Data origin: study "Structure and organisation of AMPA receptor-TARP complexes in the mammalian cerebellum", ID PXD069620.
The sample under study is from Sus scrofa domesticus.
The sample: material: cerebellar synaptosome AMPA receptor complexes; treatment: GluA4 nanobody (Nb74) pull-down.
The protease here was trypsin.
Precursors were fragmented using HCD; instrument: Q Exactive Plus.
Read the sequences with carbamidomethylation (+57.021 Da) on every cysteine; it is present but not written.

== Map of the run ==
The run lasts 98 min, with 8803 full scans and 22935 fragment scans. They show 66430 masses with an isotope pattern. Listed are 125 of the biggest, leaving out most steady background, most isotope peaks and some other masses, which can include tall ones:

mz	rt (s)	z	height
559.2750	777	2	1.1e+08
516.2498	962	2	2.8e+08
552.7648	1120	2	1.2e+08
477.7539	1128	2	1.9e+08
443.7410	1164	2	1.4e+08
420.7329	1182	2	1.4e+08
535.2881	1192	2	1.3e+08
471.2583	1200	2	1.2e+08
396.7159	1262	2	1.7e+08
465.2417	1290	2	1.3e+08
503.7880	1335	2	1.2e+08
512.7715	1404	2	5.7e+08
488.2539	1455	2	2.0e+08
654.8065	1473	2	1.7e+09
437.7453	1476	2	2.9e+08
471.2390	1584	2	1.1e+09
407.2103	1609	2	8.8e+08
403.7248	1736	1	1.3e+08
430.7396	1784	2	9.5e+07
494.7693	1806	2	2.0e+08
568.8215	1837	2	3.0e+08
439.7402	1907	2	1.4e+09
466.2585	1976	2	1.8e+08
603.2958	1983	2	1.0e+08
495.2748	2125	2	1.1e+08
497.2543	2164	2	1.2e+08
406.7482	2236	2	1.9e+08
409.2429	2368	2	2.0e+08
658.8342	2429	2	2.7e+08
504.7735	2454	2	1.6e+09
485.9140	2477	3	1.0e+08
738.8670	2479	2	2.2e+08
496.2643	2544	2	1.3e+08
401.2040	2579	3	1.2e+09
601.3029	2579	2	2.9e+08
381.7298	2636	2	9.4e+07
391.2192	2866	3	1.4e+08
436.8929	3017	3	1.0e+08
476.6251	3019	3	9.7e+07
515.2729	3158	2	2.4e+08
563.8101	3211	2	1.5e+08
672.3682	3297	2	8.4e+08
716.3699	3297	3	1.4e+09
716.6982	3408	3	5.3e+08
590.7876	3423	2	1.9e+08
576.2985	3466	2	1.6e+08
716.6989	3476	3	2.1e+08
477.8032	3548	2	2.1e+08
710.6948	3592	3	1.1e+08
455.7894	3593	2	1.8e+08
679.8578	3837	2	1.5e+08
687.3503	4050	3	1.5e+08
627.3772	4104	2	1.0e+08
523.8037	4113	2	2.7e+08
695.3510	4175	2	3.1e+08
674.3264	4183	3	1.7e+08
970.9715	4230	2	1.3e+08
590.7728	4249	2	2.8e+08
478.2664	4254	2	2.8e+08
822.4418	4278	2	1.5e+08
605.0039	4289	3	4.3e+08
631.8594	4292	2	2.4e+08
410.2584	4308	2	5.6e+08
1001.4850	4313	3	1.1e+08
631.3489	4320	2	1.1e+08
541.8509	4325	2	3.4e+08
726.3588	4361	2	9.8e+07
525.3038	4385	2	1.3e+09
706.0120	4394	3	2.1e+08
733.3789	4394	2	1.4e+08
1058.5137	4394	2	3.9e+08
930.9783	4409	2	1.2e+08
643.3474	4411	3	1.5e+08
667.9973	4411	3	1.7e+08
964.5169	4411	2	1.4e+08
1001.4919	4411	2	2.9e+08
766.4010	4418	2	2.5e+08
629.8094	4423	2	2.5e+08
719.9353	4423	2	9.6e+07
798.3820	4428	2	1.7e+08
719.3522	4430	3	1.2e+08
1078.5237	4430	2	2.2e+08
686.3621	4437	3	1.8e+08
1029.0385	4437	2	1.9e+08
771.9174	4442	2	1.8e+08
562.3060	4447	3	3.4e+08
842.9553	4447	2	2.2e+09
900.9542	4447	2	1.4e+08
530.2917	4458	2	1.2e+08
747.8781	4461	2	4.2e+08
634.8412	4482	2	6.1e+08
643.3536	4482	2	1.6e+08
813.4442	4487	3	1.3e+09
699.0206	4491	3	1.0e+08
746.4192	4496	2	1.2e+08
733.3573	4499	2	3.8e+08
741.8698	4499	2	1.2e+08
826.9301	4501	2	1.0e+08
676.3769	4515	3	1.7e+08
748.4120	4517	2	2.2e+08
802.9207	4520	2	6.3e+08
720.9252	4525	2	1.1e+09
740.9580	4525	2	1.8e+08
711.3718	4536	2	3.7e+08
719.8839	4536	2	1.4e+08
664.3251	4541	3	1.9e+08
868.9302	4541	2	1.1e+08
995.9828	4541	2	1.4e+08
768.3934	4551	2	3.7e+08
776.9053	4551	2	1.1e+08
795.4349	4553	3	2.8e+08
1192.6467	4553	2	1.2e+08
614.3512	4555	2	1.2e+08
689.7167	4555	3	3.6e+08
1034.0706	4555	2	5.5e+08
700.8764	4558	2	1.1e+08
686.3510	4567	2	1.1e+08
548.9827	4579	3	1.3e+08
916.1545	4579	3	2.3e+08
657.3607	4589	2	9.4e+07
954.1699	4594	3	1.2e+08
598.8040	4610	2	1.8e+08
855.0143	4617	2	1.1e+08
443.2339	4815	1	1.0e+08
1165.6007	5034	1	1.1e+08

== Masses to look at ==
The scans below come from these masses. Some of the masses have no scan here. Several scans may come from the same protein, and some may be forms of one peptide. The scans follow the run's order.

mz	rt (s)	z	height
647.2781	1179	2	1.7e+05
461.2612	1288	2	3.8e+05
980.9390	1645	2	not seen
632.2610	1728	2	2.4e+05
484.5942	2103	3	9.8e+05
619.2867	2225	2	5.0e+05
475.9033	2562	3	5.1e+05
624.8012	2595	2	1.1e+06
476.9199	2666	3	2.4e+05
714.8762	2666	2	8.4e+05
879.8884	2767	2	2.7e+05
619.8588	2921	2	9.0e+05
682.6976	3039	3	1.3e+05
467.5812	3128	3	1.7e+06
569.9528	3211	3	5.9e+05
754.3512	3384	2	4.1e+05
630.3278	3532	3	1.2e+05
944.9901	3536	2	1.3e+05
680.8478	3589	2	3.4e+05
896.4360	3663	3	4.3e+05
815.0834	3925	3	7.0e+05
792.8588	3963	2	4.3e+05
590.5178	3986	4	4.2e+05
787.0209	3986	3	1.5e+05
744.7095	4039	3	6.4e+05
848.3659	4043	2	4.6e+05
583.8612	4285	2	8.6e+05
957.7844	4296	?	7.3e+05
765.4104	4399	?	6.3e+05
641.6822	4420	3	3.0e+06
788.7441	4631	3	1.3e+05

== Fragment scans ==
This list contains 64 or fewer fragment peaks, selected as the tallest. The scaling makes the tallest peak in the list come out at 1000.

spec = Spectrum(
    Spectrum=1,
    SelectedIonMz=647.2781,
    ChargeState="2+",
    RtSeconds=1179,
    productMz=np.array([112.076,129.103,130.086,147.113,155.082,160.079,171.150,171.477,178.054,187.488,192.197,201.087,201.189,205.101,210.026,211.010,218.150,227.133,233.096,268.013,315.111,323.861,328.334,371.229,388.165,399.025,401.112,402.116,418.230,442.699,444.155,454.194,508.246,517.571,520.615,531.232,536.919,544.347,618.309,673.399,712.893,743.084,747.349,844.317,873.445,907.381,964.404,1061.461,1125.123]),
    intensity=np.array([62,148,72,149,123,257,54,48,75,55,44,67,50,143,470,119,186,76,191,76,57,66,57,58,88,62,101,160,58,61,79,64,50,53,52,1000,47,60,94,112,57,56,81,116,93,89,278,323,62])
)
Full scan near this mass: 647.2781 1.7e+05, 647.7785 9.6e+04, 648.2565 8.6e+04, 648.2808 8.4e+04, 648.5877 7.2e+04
Top hit: MTPGCEAEAEAK [firm, 99%]
Marked peaks: {"147.113": "y1", "218.150": "y2", "418.230": "y4", "618.309": "y6", "747.349": "y7", "907.381": "y8", "454.194": "y8 2+", "964.404": "y9", "1061.461": "y10", "531.232": "y10 2+", "233.096": "b2", "129.103": "y1-H2O", "130.086": "y1-NH3", "205.101": "a2", "155.082": "int PG", "201.087": "int EA", "315.111": "int PGC", "444.155": "int PGCE"}

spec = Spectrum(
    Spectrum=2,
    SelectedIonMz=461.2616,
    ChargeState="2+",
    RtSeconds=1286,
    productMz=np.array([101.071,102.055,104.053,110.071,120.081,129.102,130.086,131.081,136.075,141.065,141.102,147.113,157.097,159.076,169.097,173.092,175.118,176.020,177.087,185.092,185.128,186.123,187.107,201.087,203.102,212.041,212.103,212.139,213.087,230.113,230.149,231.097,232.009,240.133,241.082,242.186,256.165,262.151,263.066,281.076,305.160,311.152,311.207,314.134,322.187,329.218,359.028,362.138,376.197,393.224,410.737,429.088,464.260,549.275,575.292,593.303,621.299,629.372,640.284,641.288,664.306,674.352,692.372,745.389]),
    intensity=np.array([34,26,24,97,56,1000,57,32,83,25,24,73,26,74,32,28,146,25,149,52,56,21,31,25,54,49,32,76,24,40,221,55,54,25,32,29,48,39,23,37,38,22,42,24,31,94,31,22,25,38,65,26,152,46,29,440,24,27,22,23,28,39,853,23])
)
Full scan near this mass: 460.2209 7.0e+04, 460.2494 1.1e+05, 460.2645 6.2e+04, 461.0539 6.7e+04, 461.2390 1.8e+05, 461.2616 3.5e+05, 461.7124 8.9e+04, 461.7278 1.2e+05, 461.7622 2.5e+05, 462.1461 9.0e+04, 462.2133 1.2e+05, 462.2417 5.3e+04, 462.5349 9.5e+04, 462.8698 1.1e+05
Top hit: TKVEAAFR [firm, 99%]
Marked peaks: {"175.118": "y1", "322.187": "y2", "393.224": "y3", "464.260": "y4", "593.303": "y5", "692.372": "y6", "410.737": "y7 2+", "230.149": "b2", "329.218": "b3", "305.160": "y2-NH3", "376.197": "y3-NH3", "575.292": "y5-H2O", "212.139": "b2-H2O", "311.207": "b3-H2O", "173.092": "int EA-CO", "201.087": "int EA", "102.055": "Imm-E", "120.081": "Imm-F"}

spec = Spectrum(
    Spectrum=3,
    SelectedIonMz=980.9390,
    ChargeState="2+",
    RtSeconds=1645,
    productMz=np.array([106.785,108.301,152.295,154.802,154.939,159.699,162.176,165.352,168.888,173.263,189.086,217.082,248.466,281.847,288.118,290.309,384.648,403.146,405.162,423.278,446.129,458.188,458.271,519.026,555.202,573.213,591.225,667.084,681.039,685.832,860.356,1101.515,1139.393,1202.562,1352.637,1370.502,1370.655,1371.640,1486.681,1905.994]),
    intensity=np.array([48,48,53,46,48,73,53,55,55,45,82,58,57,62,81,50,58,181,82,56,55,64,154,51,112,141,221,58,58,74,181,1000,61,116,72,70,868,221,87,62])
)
Top hit: TSTDADPATPTSNEDSPVR [good, 90%]
Marked peaks: {"458.271": "y4", "1101.515": "y10", "1202.562": "y11", "1370.655": "y13", "685.832": "y13 2+", "189.086": "b2", "405.162": "b4", "591.225": "b6", "860.356": "b9", "1352.637": "y13-H2O", "458.188": "b5-H2O", "573.213": "b6-H2O", "217.082": "int TD", "288.118": "int TDA", "403.146": "int TDAD"}

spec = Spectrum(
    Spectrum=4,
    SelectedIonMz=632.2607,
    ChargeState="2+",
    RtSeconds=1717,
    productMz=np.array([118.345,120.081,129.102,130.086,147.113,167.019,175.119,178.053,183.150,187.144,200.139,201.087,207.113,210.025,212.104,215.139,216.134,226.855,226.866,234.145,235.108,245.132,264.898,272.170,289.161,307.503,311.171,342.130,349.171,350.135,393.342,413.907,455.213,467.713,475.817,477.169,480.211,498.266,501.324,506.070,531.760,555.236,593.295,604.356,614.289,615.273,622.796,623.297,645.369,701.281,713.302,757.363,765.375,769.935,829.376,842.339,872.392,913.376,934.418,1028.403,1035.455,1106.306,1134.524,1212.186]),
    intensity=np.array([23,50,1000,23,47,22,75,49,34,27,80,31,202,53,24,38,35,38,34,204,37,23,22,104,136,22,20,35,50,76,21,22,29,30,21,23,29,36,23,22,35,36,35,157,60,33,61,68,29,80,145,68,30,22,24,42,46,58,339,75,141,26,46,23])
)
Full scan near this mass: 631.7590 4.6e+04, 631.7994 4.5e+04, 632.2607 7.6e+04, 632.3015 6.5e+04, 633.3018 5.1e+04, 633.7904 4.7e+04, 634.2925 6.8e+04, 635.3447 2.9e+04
Top hit: SFDAEGTGYCR via the M+1 peak [good, 90%]
Marked peaks: {"175.119": "y1", "555.236": "y4", "713.302": "y6", "842.339": "y7", "913.376": "y8", "1028.403": "y9", "235.108": "b2", "350.135": "b3", "207.113": "a2", "120.081": "Imm-F"}

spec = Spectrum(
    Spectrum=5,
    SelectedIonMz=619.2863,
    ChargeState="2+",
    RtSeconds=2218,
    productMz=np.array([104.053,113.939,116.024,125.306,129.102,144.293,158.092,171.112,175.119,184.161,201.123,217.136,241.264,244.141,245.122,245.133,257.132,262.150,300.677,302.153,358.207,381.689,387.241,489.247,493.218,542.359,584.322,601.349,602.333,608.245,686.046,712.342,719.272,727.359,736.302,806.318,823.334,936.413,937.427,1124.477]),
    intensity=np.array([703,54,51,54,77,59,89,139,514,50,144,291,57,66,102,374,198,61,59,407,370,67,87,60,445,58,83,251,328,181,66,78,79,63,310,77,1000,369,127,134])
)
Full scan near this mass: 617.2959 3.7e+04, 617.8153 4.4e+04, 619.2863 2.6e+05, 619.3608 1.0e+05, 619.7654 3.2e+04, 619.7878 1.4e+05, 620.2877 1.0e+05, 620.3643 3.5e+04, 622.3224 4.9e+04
Top hit: LGMLSQDGTCR [firm, 99%]
Marked peaks: {"175.119": "y1", "493.218": "y4", "608.245": "y5", "736.302": "y6", "823.334": "y7", "936.413": "y8", "1124.477": "y10", "171.112": "b2", "302.153": "b3", "158.092": "y1-NH3", "719.272": "y6-NH3", "201.123": "int LS", "217.136": "int ML-CO", "245.133": "int ML", "104.053": "Imm-M"}

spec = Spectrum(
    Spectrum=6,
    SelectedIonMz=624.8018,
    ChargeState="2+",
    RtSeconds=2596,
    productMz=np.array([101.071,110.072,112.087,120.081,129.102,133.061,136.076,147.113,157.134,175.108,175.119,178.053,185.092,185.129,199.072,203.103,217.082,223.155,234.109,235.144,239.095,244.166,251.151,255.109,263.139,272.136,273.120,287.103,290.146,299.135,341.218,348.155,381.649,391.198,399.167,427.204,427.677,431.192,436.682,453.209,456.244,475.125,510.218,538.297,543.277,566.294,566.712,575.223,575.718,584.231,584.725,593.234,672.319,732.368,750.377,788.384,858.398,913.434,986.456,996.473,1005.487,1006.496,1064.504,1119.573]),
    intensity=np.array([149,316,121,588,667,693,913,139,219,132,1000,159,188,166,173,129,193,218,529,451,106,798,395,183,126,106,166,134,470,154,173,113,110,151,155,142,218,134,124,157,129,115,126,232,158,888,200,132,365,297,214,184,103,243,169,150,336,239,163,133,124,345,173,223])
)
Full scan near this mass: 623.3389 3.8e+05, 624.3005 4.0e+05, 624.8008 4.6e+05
Top hit: VYQWESPDPK [good, 90%]
Marked peaks: {"147.113": "y1", "244.166": "y2", "456.244": "y4", "543.277": "y5", "672.319": "y6", "858.398": "y7", "986.456": "y8", "263.139": "b2", "391.198": "b3", "129.102": "y1-H2O", "235.144": "a2", "101.071": "Imm-Q", "136.076": "Imm-Y"}

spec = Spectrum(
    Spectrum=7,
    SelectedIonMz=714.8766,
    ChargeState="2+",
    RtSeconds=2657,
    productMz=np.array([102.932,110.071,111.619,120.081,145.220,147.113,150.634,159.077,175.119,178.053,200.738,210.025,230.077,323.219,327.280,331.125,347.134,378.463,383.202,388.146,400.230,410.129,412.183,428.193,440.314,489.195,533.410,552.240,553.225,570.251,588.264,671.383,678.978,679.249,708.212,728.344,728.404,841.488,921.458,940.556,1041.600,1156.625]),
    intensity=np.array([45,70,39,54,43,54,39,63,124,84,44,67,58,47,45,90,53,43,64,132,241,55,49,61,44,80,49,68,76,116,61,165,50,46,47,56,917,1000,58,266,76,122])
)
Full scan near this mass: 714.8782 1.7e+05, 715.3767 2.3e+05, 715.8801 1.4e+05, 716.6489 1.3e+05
Top hit: GTNDTVIGGTLPQR [firm, 99%]
Marked peaks: {"175.119": "y1", "400.230": "y3", "671.383": "y6", "728.404": "y7", "841.488": "y8", "940.556": "y9", "1041.600": "y10", "1156.625": "y11", "159.077": "b2", "388.146": "b4", "489.195": "b5", "588.264": "b6", "383.202": "y3-NH3", "570.251": "b6-H2O", "230.077": "int ND", "331.125": "int TND"}

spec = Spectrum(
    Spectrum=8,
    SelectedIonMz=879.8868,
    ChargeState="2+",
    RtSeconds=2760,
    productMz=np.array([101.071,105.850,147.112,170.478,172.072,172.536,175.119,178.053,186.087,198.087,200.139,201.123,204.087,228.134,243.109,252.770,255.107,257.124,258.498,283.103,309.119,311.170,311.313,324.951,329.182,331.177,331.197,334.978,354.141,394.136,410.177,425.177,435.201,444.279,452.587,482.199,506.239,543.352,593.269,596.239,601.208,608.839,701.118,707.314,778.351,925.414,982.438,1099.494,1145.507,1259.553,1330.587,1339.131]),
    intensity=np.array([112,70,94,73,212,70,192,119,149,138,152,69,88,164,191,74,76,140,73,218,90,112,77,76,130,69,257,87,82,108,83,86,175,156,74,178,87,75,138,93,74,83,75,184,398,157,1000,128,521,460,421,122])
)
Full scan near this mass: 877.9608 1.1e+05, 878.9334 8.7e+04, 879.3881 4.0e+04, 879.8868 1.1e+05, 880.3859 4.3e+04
Top hit: GNAGQANYGFANSAMER via the M+1 peak [firm, 99%]
Marked peaks: {"175.119": "y1", "435.201": "y3", "506.239": "y4", "593.269": "y5", "707.314": "y6", "778.351": "y7", "925.414": "y8", "982.438": "y9", "1145.507": "y10", "1259.553": "y11", "1330.587": "y12", "172.072": "b2", "243.109": "b3", "283.103": "b4-NH3", "410.177": "b5-H2O", "482.199": "b6-NH3", "596.239": "b7-NH3", "186.087": "int NA", "257.124": "int AGQ", "101.071": "Imm-Q"}

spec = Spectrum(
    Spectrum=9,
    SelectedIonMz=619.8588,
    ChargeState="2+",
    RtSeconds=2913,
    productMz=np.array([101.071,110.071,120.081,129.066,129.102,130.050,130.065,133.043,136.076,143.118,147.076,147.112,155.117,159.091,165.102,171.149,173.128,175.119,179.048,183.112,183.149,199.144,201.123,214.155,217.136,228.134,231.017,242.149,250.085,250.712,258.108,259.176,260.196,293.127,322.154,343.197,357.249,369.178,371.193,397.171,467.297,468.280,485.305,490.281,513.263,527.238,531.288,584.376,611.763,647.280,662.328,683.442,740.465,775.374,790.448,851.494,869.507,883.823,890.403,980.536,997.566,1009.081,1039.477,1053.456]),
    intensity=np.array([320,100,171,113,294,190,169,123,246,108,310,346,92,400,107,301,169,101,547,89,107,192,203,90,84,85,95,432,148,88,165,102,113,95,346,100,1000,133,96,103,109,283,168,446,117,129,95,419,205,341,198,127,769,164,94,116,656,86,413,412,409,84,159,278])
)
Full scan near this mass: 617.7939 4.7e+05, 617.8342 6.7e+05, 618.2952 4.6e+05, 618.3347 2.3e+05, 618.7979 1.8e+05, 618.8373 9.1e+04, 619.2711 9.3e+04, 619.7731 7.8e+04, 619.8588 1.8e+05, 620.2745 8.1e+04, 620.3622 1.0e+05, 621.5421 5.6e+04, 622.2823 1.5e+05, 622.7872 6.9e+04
Top hit: AGIQEGVVQPLK [firm, 99%]
Marked peaks: {"147.112": "y1", "260.196": "y2", "357.249": "y3", "485.305": "y4", "584.376": "y5", "683.442": "y6", "740.465": "y7", "869.507": "y8", "997.566": "y9", "129.066": "b2", "242.149": "b3", "129.102": "y1-H2O", "467.297": "y4-H2O", "468.280": "y4-NH3", "851.494": "y8-H2O", "980.536": "y9-NH3", "490.281": "y9-H2O 2+", "101.071": "a2", "214.155": "a3", "171.149": "int VV-CO", "199.144": "int VV", "228.134": "int VQ", "258.108": "int QE", "371.193": "int IQE"}

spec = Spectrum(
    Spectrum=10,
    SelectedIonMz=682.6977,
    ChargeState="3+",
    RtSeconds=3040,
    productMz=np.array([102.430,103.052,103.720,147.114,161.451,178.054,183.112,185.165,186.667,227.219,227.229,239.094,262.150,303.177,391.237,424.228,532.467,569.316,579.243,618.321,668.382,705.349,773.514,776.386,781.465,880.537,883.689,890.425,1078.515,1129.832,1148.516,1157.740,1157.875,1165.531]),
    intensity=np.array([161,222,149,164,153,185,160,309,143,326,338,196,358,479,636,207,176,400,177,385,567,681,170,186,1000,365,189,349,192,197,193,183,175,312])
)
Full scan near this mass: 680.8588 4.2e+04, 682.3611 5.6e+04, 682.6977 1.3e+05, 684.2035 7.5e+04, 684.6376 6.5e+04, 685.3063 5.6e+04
Top hit: RQGVQVLVSTSNASSLDGAR via the M+1 peak [firm, 99%]
Marked peaks: {"303.177": "y3", "618.321": "y6", "705.349": "y7", "776.386": "y8", "890.425": "y9", "1078.515": "y11", "1165.531": "y12", "569.316": "b5", "668.382": "b6", "781.465": "b7", "391.237": "b7 2+", "880.537": "b8", "1148.516": "y12-NH3", "424.228": "b4-NH3"}

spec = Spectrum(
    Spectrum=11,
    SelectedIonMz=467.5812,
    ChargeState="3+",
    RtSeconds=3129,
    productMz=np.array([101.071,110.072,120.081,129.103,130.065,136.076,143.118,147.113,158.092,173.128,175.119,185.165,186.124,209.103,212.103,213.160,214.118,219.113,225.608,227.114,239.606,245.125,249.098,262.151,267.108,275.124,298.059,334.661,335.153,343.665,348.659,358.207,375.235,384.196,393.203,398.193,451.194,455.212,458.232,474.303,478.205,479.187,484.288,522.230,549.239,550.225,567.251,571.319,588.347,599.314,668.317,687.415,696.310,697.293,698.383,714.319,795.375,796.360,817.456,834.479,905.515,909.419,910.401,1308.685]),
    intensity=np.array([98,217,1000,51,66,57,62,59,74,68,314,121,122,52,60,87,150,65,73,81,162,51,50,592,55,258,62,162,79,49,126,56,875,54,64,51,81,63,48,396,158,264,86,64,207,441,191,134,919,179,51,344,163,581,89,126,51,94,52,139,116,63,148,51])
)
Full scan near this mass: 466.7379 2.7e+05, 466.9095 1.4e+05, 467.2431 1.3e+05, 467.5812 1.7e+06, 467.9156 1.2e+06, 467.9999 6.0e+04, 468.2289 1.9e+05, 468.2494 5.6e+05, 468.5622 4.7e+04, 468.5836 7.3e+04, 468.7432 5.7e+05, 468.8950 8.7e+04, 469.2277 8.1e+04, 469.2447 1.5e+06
Top hit: QTEHAFVNVLSR [firm, 99%]
Marked peaks: {"175.119": "y1", "262.151": "y2", "375.235": "y3", "474.303": "y4", "588.347": "y5", "687.415": "y6", "834.479": "y7", "905.515": "y8", "567.251": "b5", "714.319": "b6", "158.092": "y1-NH3", "245.125": "y2-NH3", "358.207": "y3-NH3", "571.319": "y5-NH3", "817.456": "y7-NH3", "212.103": "b2-H2O", "478.205": "b4-H2O", "479.187": "b4-NH3", "239.606": "b4-H2O 2+", "549.239": "b5-H2O", "550.225": "b5-NH3", "275.124": "b5-H2O 2+", "696.310": "b6-H2O", "697.293": "b6-NH3", "348.659": "b6-H2O 2+", "795.375": "b7-H2O", "796.360": "b7-NH3", "398.193": "b7-H2O 2+", "909.419": "b8-H2O", "910.401": "b8-NH3", "455.212": "b8-H2O 2+", "101.071": "a1", "185.165": "int VL-CO", "186.124": "int VN-CO", "209.103": "int HA", "213.160": "int VL", "214.118": "int VN", "219.113": "int AF", "249.098": "int EH-H2O", "267.108": "int EH", "110.072": "Imm-H", "120.081": "Imm-F"}

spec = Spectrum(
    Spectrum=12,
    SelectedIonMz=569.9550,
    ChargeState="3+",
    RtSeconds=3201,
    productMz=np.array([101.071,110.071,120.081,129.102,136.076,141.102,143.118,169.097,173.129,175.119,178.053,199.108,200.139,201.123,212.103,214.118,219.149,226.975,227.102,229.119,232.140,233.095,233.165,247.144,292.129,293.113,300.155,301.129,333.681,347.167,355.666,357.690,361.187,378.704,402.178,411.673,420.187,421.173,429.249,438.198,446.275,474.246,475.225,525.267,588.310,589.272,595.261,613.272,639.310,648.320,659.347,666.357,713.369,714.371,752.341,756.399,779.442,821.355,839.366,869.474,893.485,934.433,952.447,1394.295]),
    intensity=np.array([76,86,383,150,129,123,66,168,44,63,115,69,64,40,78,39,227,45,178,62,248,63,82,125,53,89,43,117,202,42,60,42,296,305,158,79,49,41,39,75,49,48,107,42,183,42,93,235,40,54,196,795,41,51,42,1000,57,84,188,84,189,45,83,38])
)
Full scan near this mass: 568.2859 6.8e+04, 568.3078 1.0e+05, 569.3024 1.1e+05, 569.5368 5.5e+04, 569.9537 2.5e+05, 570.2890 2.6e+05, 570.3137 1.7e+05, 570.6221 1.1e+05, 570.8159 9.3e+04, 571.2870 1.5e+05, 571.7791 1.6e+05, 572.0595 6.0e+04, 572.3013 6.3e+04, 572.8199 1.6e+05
Top hit: YHTPNPEIPALQDGR [firm, 99%]
Marked peaks: {"175.119": "y1", "232.140": "y2", "347.167": "y3", "475.225": "y4", "588.310": "y5", "659.347": "y6", "756.399": "y7", "378.704": "y7 2+", "301.129": "b2", "402.178": "b3", "613.272": "b5", "355.666": "b6 2+", "839.366": "b7", "420.187": "b7 2+", "952.447": "b8", "595.261": "b5-H2O", "821.355": "b7-H2O", "411.673": "b7-NH3 2+", "934.433": "b8-H2O", "141.102": "int PA-CO", "169.097": "int PA", "199.108": "int TP", "212.103": "int PN", "227.102": "int PE", "438.198": "int PNPE", "525.267": "int PALQD", "101.071": "Imm-Q", "110.071": "Imm-H", "136.076": "Imm-Y"}

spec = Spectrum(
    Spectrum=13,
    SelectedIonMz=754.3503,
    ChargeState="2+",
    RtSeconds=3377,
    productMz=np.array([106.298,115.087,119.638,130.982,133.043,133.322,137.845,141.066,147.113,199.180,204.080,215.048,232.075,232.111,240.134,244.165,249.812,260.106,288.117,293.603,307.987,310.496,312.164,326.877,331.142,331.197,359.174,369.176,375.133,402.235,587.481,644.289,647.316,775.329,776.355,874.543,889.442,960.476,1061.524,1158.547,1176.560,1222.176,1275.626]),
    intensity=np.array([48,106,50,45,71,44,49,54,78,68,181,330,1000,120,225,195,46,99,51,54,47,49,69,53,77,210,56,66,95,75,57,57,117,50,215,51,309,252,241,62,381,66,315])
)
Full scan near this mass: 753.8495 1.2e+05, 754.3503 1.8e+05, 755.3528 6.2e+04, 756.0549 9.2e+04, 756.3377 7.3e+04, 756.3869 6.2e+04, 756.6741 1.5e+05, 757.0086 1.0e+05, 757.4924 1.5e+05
Top hit: ACVDTALENMASPK via the M+1 peak [firm, 99%]
Marked peaks: {"147.113": "y1", "244.165": "y2", "331.197": "y3", "402.235": "y4", "647.316": "y6", "776.355": "y7", "889.442": "y8", "960.476": "y9", "1061.524": "y10", "1176.560": "y11", "1275.626": "y12", "232.075": "b2", "331.142": "b3", "1158.547": "y11-H2O", "204.080": "a2", "232.111": "int CV-CO", "260.106": "int CV", "288.117": "int DTA", "375.133": "int CVD", "133.043": "Imm-C(cam)"}

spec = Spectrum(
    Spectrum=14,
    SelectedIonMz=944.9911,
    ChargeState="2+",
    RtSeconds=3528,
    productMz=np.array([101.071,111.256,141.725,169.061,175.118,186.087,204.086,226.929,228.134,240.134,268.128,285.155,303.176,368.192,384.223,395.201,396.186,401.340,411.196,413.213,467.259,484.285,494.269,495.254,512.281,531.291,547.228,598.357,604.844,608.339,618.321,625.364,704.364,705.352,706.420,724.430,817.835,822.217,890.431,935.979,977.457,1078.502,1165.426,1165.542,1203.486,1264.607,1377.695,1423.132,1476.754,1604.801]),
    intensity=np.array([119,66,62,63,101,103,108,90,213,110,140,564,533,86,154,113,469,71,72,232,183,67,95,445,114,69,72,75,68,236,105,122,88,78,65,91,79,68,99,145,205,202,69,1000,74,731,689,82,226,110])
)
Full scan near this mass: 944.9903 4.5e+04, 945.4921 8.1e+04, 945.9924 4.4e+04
Top hit: QGVQVLVSTSNASSLDGAR [firm, 99%]
Marked peaks: {"175.118": "y1", "303.176": "y3", "531.291": "y5", "618.321": "y6", "705.352": "y7", "890.431": "y9", "977.457": "y10", "1078.502": "y11", "1165.542": "y12", "1264.607": "y13", "1377.695": "y14", "1476.754": "y15", "1604.801": "y16", "186.087": "b2", "285.155": "b3", "413.213": "b4", "512.281": "b5", "625.364": "b6", "724.430": "b7", "169.061": "b2-NH3", "268.128": "b3-NH3", "395.201": "b4-H2O", "396.186": "b4-NH3", "494.269": "b5-H2O", "495.254": "b5-NH3", "608.339": "b6-NH3", "706.420": "b7-H2O", "101.071": "a1", "484.285": "a5", "935.979": "precursor-H2O 2+", "228.134": "int VQ", "384.223": "int GVQV"}

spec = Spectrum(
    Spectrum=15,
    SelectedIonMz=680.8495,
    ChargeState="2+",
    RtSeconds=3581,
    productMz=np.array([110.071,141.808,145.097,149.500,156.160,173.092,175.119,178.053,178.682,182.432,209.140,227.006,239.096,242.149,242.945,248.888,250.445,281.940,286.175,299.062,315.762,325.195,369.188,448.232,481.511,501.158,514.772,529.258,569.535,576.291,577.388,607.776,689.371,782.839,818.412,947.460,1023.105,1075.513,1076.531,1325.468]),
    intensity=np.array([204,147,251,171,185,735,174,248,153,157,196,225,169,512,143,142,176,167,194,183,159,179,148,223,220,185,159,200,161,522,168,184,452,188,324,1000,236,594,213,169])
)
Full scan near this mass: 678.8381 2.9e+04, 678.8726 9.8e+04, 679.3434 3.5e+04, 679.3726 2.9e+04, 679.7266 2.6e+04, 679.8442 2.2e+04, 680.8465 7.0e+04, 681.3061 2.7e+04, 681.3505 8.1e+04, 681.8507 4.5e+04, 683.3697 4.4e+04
Top hit: TALQEELQLCR [firm, 99%]
Marked peaks: {"175.119": "y1", "448.232": "y3", "576.291": "y4", "689.371": "y5", "818.412": "y6", "947.460": "y7", "1075.513": "y8", "173.092": "b2", "286.175": "b3", "529.258": "y8-H2O 2+", "145.097": "a2", "242.149": "int LQ"}

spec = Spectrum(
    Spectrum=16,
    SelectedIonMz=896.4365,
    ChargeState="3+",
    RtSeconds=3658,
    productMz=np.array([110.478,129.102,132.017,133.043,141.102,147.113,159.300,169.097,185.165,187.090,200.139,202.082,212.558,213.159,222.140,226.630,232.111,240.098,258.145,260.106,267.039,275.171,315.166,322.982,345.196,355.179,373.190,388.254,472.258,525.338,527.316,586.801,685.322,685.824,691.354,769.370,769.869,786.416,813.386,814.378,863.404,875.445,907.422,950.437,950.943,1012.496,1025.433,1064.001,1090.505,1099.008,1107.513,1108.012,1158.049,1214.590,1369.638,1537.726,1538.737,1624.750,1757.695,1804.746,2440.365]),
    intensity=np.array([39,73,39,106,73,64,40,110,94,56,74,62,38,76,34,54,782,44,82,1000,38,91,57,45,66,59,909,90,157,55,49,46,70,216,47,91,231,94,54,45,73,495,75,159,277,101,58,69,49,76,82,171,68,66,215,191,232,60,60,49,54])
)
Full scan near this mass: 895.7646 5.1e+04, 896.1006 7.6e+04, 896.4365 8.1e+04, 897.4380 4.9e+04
Top hit: CVLVSNLSSTSPAPEMHPSSSELQK via the M+2 peak [firm, 99%]
Marked peaks: {"147.113": "y1", "275.171": "y2", "388.254": "y3", "691.354": "y6", "875.445": "y8", "1012.496": "y9", "1369.638": "y12", "685.322": "y12 2+", "1537.726": "y14", "769.370": "y14 2+", "1624.750": "y15", "863.404": "y16 2+", "950.437": "y18 2+", "1064.001": "y20 2+", "1107.513": "y21 2+", "260.106": "b2", "373.190": "b3", "472.258": "b4", "786.416": "b7", "129.102": "y1-H2O", "258.145": "y2-NH3", "1099.008": "y21-NH3 2+", "355.179": "b3-H2O", "133.043": "a1", "232.111": "a2", "345.196": "a3", "141.102": "int PA-CO", "169.097": "int PA", "185.165": "int VL-CO", "202.082": "int SN", "213.159": "int VL", "315.166": "int SNL", "685.824": "y12 2+ isotope", "769.869": "y14 2+ isotope", "950.943": "y18 2+ isotope", "1108.012": "y21 2+ isotope", "1538.737": "y14 isotope"}

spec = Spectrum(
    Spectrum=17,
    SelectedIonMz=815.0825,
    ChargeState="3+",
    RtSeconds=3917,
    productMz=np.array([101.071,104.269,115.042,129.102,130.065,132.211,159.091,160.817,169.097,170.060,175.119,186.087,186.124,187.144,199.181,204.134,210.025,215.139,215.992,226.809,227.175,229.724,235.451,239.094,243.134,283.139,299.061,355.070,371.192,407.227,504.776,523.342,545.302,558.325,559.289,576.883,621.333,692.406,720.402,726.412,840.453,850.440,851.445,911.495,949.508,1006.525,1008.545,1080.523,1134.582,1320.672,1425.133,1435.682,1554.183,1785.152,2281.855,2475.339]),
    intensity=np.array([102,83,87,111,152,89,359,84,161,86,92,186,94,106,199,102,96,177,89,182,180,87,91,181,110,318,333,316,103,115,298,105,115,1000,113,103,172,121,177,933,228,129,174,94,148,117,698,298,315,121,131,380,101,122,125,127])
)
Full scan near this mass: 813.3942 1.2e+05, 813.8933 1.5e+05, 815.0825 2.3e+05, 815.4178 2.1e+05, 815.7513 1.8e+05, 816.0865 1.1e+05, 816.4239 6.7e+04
Top hit: LEQLHVTQGQWDPANPAPGSLGK [firm, 99%]
Marked peaks: {"204.134": "y2", "558.325": "y6", "726.412": "y8", "840.453": "y9", "911.495": "y10", "1008.545": "y11", "504.776": "y11 2+", "243.134": "b2", "371.192": "b3", "621.333": "b5", "720.402": "b6", "949.508": "b8", "1006.525": "b9", "1134.582": "b10", "1320.672": "b11", "1435.682": "b12", "129.102": "y1-H2O", "186.124": "y2-H2O", "559.289": "b10-NH3 2+", "215.139": "a2", "692.406": "a6", "169.097": "int PA", "186.087": "int QG", "283.139": "int PAN", "101.071": "Imm-Q", "159.091": "Imm-W"}

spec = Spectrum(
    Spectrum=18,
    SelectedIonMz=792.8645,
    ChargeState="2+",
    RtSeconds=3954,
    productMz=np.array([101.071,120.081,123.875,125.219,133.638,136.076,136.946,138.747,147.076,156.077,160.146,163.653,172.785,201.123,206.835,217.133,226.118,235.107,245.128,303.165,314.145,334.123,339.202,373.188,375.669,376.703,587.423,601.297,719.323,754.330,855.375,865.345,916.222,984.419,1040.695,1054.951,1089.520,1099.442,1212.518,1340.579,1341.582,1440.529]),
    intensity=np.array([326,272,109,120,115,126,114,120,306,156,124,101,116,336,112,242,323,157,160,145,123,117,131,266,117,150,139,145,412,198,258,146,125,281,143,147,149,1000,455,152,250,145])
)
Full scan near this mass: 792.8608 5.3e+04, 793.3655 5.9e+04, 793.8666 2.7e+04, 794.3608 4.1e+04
Top hit: FPQLDETCFANSR [good, 90%]
Marked peaks: {"754.330": "y6", "855.375": "y7", "984.419": "y8", "1099.442": "y9", "1212.518": "y10", "1340.579": "y11", "719.323": "y12 2+", "245.128": "b2", "373.188": "b3", "601.297": "b5", "217.133": "a2", "226.118": "int PQ", "339.202": "int PQL", "101.071": "Imm-Q", "120.081": "Imm-F"}

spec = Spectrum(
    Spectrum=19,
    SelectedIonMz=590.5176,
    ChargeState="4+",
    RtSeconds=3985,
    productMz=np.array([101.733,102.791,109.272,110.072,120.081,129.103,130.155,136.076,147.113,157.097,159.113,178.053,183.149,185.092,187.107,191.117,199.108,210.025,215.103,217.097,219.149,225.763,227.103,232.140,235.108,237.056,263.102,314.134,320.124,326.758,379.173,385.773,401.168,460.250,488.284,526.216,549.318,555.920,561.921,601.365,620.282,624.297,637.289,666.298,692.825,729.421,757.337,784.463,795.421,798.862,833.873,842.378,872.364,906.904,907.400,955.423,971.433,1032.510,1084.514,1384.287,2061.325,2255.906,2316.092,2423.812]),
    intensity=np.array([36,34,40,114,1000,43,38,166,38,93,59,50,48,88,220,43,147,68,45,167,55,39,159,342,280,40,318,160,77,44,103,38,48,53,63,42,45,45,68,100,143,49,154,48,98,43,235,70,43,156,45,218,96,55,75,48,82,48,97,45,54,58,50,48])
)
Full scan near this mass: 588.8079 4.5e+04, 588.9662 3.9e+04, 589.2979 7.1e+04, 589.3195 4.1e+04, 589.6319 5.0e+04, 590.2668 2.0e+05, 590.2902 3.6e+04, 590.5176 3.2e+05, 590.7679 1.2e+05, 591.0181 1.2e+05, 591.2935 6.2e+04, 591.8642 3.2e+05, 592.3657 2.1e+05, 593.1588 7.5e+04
Top hit: FDVSPESPDHYLVDHCIDGR via the M+1 peak [firm, 99%]
Marked peaks: {"232.140": "y2", "460.250": "y4", "620.282": "y5", "757.337": "y6", "379.173": "y6 2+", "872.364": "y7", "971.433": "y8", "1084.514": "y9", "624.297": "y10 2+", "692.825": "y11 2+", "798.862": "y13 2+", "842.378": "y14 2+", "561.921": "y14 3+", "906.904": "y15 2+", "955.423": "y16 2+", "637.289": "y16 3+", "666.298": "y17 3+", "263.102": "b2", "833.873": "y14-NH3 2+", "235.108": "a2", "157.097": "int SP-CO", "159.113": "int VS-CO", "185.092": "int SP", "187.107": "int VS", "199.108": "int PE-CO", "215.103": "int DV", "227.103": "int PE", "314.134": "int SPE", "401.168": "int SPES", "526.216": "int PESPD", "110.072": "Imm-H", "120.081": "Imm-F", "136.076": "Imm-Y", "907.400": "y15 2+ isotope"}

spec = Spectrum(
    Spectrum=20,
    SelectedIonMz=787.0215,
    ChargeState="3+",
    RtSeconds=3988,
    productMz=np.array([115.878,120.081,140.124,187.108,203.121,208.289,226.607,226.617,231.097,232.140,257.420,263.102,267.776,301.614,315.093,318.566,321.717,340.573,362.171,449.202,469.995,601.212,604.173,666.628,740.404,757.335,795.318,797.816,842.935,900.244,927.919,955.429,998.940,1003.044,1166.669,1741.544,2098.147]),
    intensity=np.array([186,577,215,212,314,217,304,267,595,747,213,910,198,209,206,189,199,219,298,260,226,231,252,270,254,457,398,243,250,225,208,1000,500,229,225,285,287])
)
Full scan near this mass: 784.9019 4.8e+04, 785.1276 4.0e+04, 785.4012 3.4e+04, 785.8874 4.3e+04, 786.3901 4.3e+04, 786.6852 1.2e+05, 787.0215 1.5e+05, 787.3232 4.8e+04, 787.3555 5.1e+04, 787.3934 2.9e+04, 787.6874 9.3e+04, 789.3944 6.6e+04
Top hit: FDVSPESPDHYLVDHCIDGR via the M+1 peak [good, 90%]
Marked peaks: {"232.140": "y2", "757.335": "y6", "955.429": "y16 2+", "998.940": "y17 2+", "263.102": "b2", "362.171": "b3", "449.202": "b4", "120.081": "Imm-F"}

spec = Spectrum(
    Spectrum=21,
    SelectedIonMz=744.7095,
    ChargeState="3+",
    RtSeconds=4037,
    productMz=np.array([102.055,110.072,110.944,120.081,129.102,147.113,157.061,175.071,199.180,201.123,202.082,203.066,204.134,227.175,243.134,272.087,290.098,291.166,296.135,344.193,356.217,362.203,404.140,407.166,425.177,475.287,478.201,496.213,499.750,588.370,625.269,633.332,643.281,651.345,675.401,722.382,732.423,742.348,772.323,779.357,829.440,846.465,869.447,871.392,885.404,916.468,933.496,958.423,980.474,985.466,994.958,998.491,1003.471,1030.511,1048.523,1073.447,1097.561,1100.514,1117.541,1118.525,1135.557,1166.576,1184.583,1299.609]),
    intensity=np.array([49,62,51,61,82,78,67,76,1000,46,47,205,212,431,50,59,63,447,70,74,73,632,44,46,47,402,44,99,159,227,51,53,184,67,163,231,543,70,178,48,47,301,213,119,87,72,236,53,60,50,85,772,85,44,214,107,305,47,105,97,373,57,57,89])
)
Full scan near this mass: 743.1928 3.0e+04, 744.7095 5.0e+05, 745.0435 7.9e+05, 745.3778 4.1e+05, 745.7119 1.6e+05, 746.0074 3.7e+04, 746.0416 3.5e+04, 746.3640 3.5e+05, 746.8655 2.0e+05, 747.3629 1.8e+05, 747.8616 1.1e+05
Top hit: LLEASHAFEVSDSNGSLIASGK [firm, 99%]
Marked peaks: {"147.113": "y1", "204.134": "y2", "291.166": "y3", "362.203": "y4", "475.287": "y5", "588.370": "y6", "675.401": "y7", "732.423": "y8", "846.465": "y9", "933.496": "y10", "1048.523": "y11", "1135.557": "y12", "1003.471": "y20 2+", "227.175": "b2", "356.217": "b3", "651.345": "b6", "722.382": "b7", "869.447": "b8", "998.491": "b9", "499.750": "b9 2+", "1097.561": "b10", "1184.583": "b11", "1299.609": "b12", "779.357": "b15 2+", "129.102": "y1-H2O", "344.193": "y4-H2O", "829.440": "y9-NH3", "916.468": "y10-NH3", "1030.511": "y11-H2O", "1117.541": "y12-H2O", "1118.525": "y12-NH3", "994.958": "y20-NH3 2+", "633.332": "b6-H2O", "980.474": "b9-H2O", "1166.576": "b11-H2O", "199.180": "a2", "175.071": "int SD-CO", "201.123": "int SL", "202.082": "int SN", "203.066": "int SD", "243.134": "int LE", "272.087": "int SDS-H2O", "290.098": "int SDS", "296.135": "int ASH", "404.140": "int SDSN", "425.177": "int EASH", "102.055": "Imm-E", "110.072": "Imm-H", "120.081": "Imm-F"}

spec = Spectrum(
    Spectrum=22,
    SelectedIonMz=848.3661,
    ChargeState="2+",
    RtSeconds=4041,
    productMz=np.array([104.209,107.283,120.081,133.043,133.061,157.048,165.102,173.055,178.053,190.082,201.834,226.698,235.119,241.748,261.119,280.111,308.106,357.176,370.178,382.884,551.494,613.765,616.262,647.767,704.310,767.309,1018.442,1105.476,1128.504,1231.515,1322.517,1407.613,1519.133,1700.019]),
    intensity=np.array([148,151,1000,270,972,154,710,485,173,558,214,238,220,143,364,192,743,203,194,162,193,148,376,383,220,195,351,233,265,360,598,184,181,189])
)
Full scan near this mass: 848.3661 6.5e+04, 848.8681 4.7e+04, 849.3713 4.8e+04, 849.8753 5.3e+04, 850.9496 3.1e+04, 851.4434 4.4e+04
Top hit: FCFTPHVESGCLAGN [firm, 99%]
Marked peaks: {"133.061": "y1", "190.082": "y2", "261.119": "y3", "308.106": "b2", "1018.442": "b8", "1105.476": "b9", "1322.517": "b11", "173.055": "y2-NH3", "357.176": "y4-NH3", "280.111": "a2", "235.119": "int PH", "120.081": "Imm-F", "133.043": "Imm-C(cam)"}

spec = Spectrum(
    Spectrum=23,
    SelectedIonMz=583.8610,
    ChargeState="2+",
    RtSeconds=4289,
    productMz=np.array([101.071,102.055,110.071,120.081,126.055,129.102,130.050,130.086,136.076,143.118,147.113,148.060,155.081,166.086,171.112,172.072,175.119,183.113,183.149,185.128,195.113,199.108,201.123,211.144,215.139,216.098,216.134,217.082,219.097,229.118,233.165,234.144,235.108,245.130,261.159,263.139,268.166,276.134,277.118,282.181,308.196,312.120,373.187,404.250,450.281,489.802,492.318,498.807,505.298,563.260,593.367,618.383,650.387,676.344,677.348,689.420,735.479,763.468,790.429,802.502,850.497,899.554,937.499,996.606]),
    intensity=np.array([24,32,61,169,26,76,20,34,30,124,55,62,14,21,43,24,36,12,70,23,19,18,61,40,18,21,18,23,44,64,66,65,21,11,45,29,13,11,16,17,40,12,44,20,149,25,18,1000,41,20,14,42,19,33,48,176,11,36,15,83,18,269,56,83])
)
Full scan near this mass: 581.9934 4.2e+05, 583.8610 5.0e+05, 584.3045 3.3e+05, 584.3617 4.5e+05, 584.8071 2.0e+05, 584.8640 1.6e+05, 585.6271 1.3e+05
Top hit: GLPPIALTGLSK [firm, 99%]
Marked peaks: {"147.113": "y1", "234.144": "y2", "404.250": "y4", "505.298": "y5", "618.383": "y6", "689.420": "y7", "802.502": "y8", "899.554": "y9", "450.281": "y9 2+", "996.606": "y10", "498.807": "y10 2+", "171.112": "b2", "268.166": "b3", "763.468": "b8", "129.102": "y1-H2O", "130.086": "y1-NH3", "216.134": "y2-H2O", "489.802": "y10-H2O 2+", "143.118": "a2", "735.479": "a8", "183.113": "int LS-H2O", "183.149": "int LP-CO", "185.128": "int IA", "195.113": "int PP", "201.123": "int LS", "211.144": "int LP", "215.139": "int LT", "282.181": "int PIA", "308.196": "int LPP", "492.318": "int PPIAL", "593.367": "int PPIALT"}

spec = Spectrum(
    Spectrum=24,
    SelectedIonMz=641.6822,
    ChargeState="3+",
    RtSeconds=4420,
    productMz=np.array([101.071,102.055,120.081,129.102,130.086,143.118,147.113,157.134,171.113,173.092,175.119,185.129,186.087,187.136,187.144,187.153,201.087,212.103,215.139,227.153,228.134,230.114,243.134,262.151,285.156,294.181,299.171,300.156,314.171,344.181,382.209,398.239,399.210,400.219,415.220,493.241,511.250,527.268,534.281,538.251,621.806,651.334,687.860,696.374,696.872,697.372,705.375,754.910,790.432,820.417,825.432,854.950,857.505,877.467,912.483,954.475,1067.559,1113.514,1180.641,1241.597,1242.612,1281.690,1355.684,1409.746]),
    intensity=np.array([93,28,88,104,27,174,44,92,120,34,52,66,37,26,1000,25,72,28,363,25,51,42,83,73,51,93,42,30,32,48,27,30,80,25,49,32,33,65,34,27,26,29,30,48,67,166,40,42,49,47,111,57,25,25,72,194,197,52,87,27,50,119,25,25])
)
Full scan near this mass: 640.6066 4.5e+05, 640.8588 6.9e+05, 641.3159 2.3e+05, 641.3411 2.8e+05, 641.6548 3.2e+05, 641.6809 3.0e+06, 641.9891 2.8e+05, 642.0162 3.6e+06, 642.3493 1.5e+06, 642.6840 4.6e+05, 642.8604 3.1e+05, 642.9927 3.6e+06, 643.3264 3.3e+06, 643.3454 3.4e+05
Top hit: TLEAVQTLLEQGLQHSR [firm, 99%]
Marked peaks: {"175.119": "y1", "262.151": "y2", "399.210": "y3", "527.268": "y4", "697.372": "y6", "825.432": "y7", "954.475": "y8", "1067.559": "y9", "534.281": "y9 2+", "1180.641": "y10", "1281.690": "y11", "1409.746": "y12", "705.375": "y12 2+", "754.910": "y13 2+", "790.432": "y14 2+", "854.950": "y15 2+", "215.139": "b2", "344.181": "b3", "415.220": "b4", "696.374": "y12-H2O 2+", "187.144": "a2", "143.118": "int AV-CO", "171.113": "int AV", "173.092": "int EA-CO", "186.087": "int QG", "201.087": "int EA", "212.103": "int QT-H2O", "228.134": "int VQ", "230.114": "int QT", "243.134": "int LE", "299.171": "int AVQ", "300.156": "int EAV", "314.171": "int LEA", "400.219": "int AVQT", "101.071": "Imm-Q", "102.055": "Imm-E", "696.872": "y12-H2O 2+ isotope"}

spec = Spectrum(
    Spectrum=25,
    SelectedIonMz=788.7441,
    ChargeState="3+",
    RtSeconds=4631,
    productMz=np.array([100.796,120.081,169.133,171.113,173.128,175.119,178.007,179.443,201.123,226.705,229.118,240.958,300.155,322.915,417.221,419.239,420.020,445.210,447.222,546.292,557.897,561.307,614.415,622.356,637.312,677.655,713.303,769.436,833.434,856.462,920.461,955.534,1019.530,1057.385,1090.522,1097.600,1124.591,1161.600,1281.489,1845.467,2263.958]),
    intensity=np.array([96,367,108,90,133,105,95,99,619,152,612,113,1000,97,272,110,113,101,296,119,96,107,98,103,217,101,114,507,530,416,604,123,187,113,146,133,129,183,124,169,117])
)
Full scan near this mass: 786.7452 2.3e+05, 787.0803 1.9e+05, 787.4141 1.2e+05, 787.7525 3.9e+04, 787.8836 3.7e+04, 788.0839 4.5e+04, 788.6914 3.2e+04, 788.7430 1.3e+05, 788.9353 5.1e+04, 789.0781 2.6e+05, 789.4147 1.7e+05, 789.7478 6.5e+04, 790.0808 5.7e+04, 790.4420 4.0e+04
Top hit: DLAFVGMLNEIAAVSPVAM[+15.9949]PFR [firm, 99%]
Marked peaks: {"175.119": "y1", "419.239": "y3", "637.312": "y5", "833.434": "y7", "417.221": "y7 2+", "920.461": "y8", "1019.530": "y9", "1161.600": "y11", "229.118": "b2", "300.155": "b3", "447.222": "b4", "546.292": "b5", "1090.522": "b10", "769.436": "y7-CH4SO", "856.462": "y8-CH4SO", "955.534": "y9-CH4SO", "201.123": "a2", "171.113": "int AV", "120.081": "Imm-F"}

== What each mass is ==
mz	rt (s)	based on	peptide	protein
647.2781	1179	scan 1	MTPGCEAEAEAK	FASN
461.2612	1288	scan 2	TKVEAAFR	FASN
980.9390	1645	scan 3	TSTDADPATPTSNEDSPVR	FASN
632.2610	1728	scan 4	SFDAEGTGYCR via the M+1 peak	FASN
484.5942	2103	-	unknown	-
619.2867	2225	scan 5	LGMLSQDGTCR	FASN
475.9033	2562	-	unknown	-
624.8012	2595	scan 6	VYQWESPDPK	FASN
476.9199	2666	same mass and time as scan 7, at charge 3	GTNDTVIGGTLPQR	FASN
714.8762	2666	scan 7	GTNDTVIGGTLPQR	FASN
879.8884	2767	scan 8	GNAGQANYGFANSAMER via the M+1 peak	FASN
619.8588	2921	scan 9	AGIQEGVVQPLK	FASN
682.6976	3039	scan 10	RQGVQVLVSTSNASSLDGAR via the M+1 peak	FASN
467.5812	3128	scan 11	QTEHAFVNVLSR	FASN
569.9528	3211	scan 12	YHTPNPEIPALQDGR	FASN
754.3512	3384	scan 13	ACVDTALENMASPK via the M+1 peak	FASN
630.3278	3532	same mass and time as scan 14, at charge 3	QGVQVLVSTSNASSLDGAR	FASN
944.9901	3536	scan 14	QGVQVLVSTSNASSLDGAR	FASN
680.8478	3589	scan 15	TALQEELQLCR	FASN
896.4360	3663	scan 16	CVLVSNLSSTSPAPEMHPSSSELQK via the M+2 peak	FASN
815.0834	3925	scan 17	LEQLHVTQGQWDPANPAPGSLGK	FASN
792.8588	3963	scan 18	FPQLDETCFANSR	FASN
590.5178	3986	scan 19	FDVSPESPDHYLVDHCIDGR via the M+1 peak	FASN
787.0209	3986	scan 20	FDVSPESPDHYLVDHCIDGR via the M+1 peak	FASN
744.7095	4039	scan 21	LLEASHAFEVSDSNGSLIASGK	FASN
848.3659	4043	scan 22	FCFTPHVESGCLAGN	FASN
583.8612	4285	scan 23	GLPPIALTGLSK	FASN
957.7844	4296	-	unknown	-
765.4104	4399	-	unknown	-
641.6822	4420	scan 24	TLEAVQTLLEQGLQHSR	FASN
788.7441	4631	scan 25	DLAFVGMLNEIAAVSPVAM[+15.9949]PFR	FASN

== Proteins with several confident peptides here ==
- Scans 1, 2, 3, 4, 5, 6, 7, 8, 9, 10, 11, 12, 13, 14, 15, 16, 17, 18, 19, 20, 21, 22, 23, 24 and 25: 24 peptides of Fatty acid synthase (FASN, A0A8D1BP89). These scans cover residues 203-224, 359-373, 430-468, 864-883, 937-968, 1119-1144, 1228-1241, 1289-1311, 1471-1495, 1527-1538, 1712-1724, 1816-1827, 1834-1841, 1867-1878, 1934-1953, 2027-2043, 2074-2087, 2195-2213 and 2356-2367 of its 2512 residues.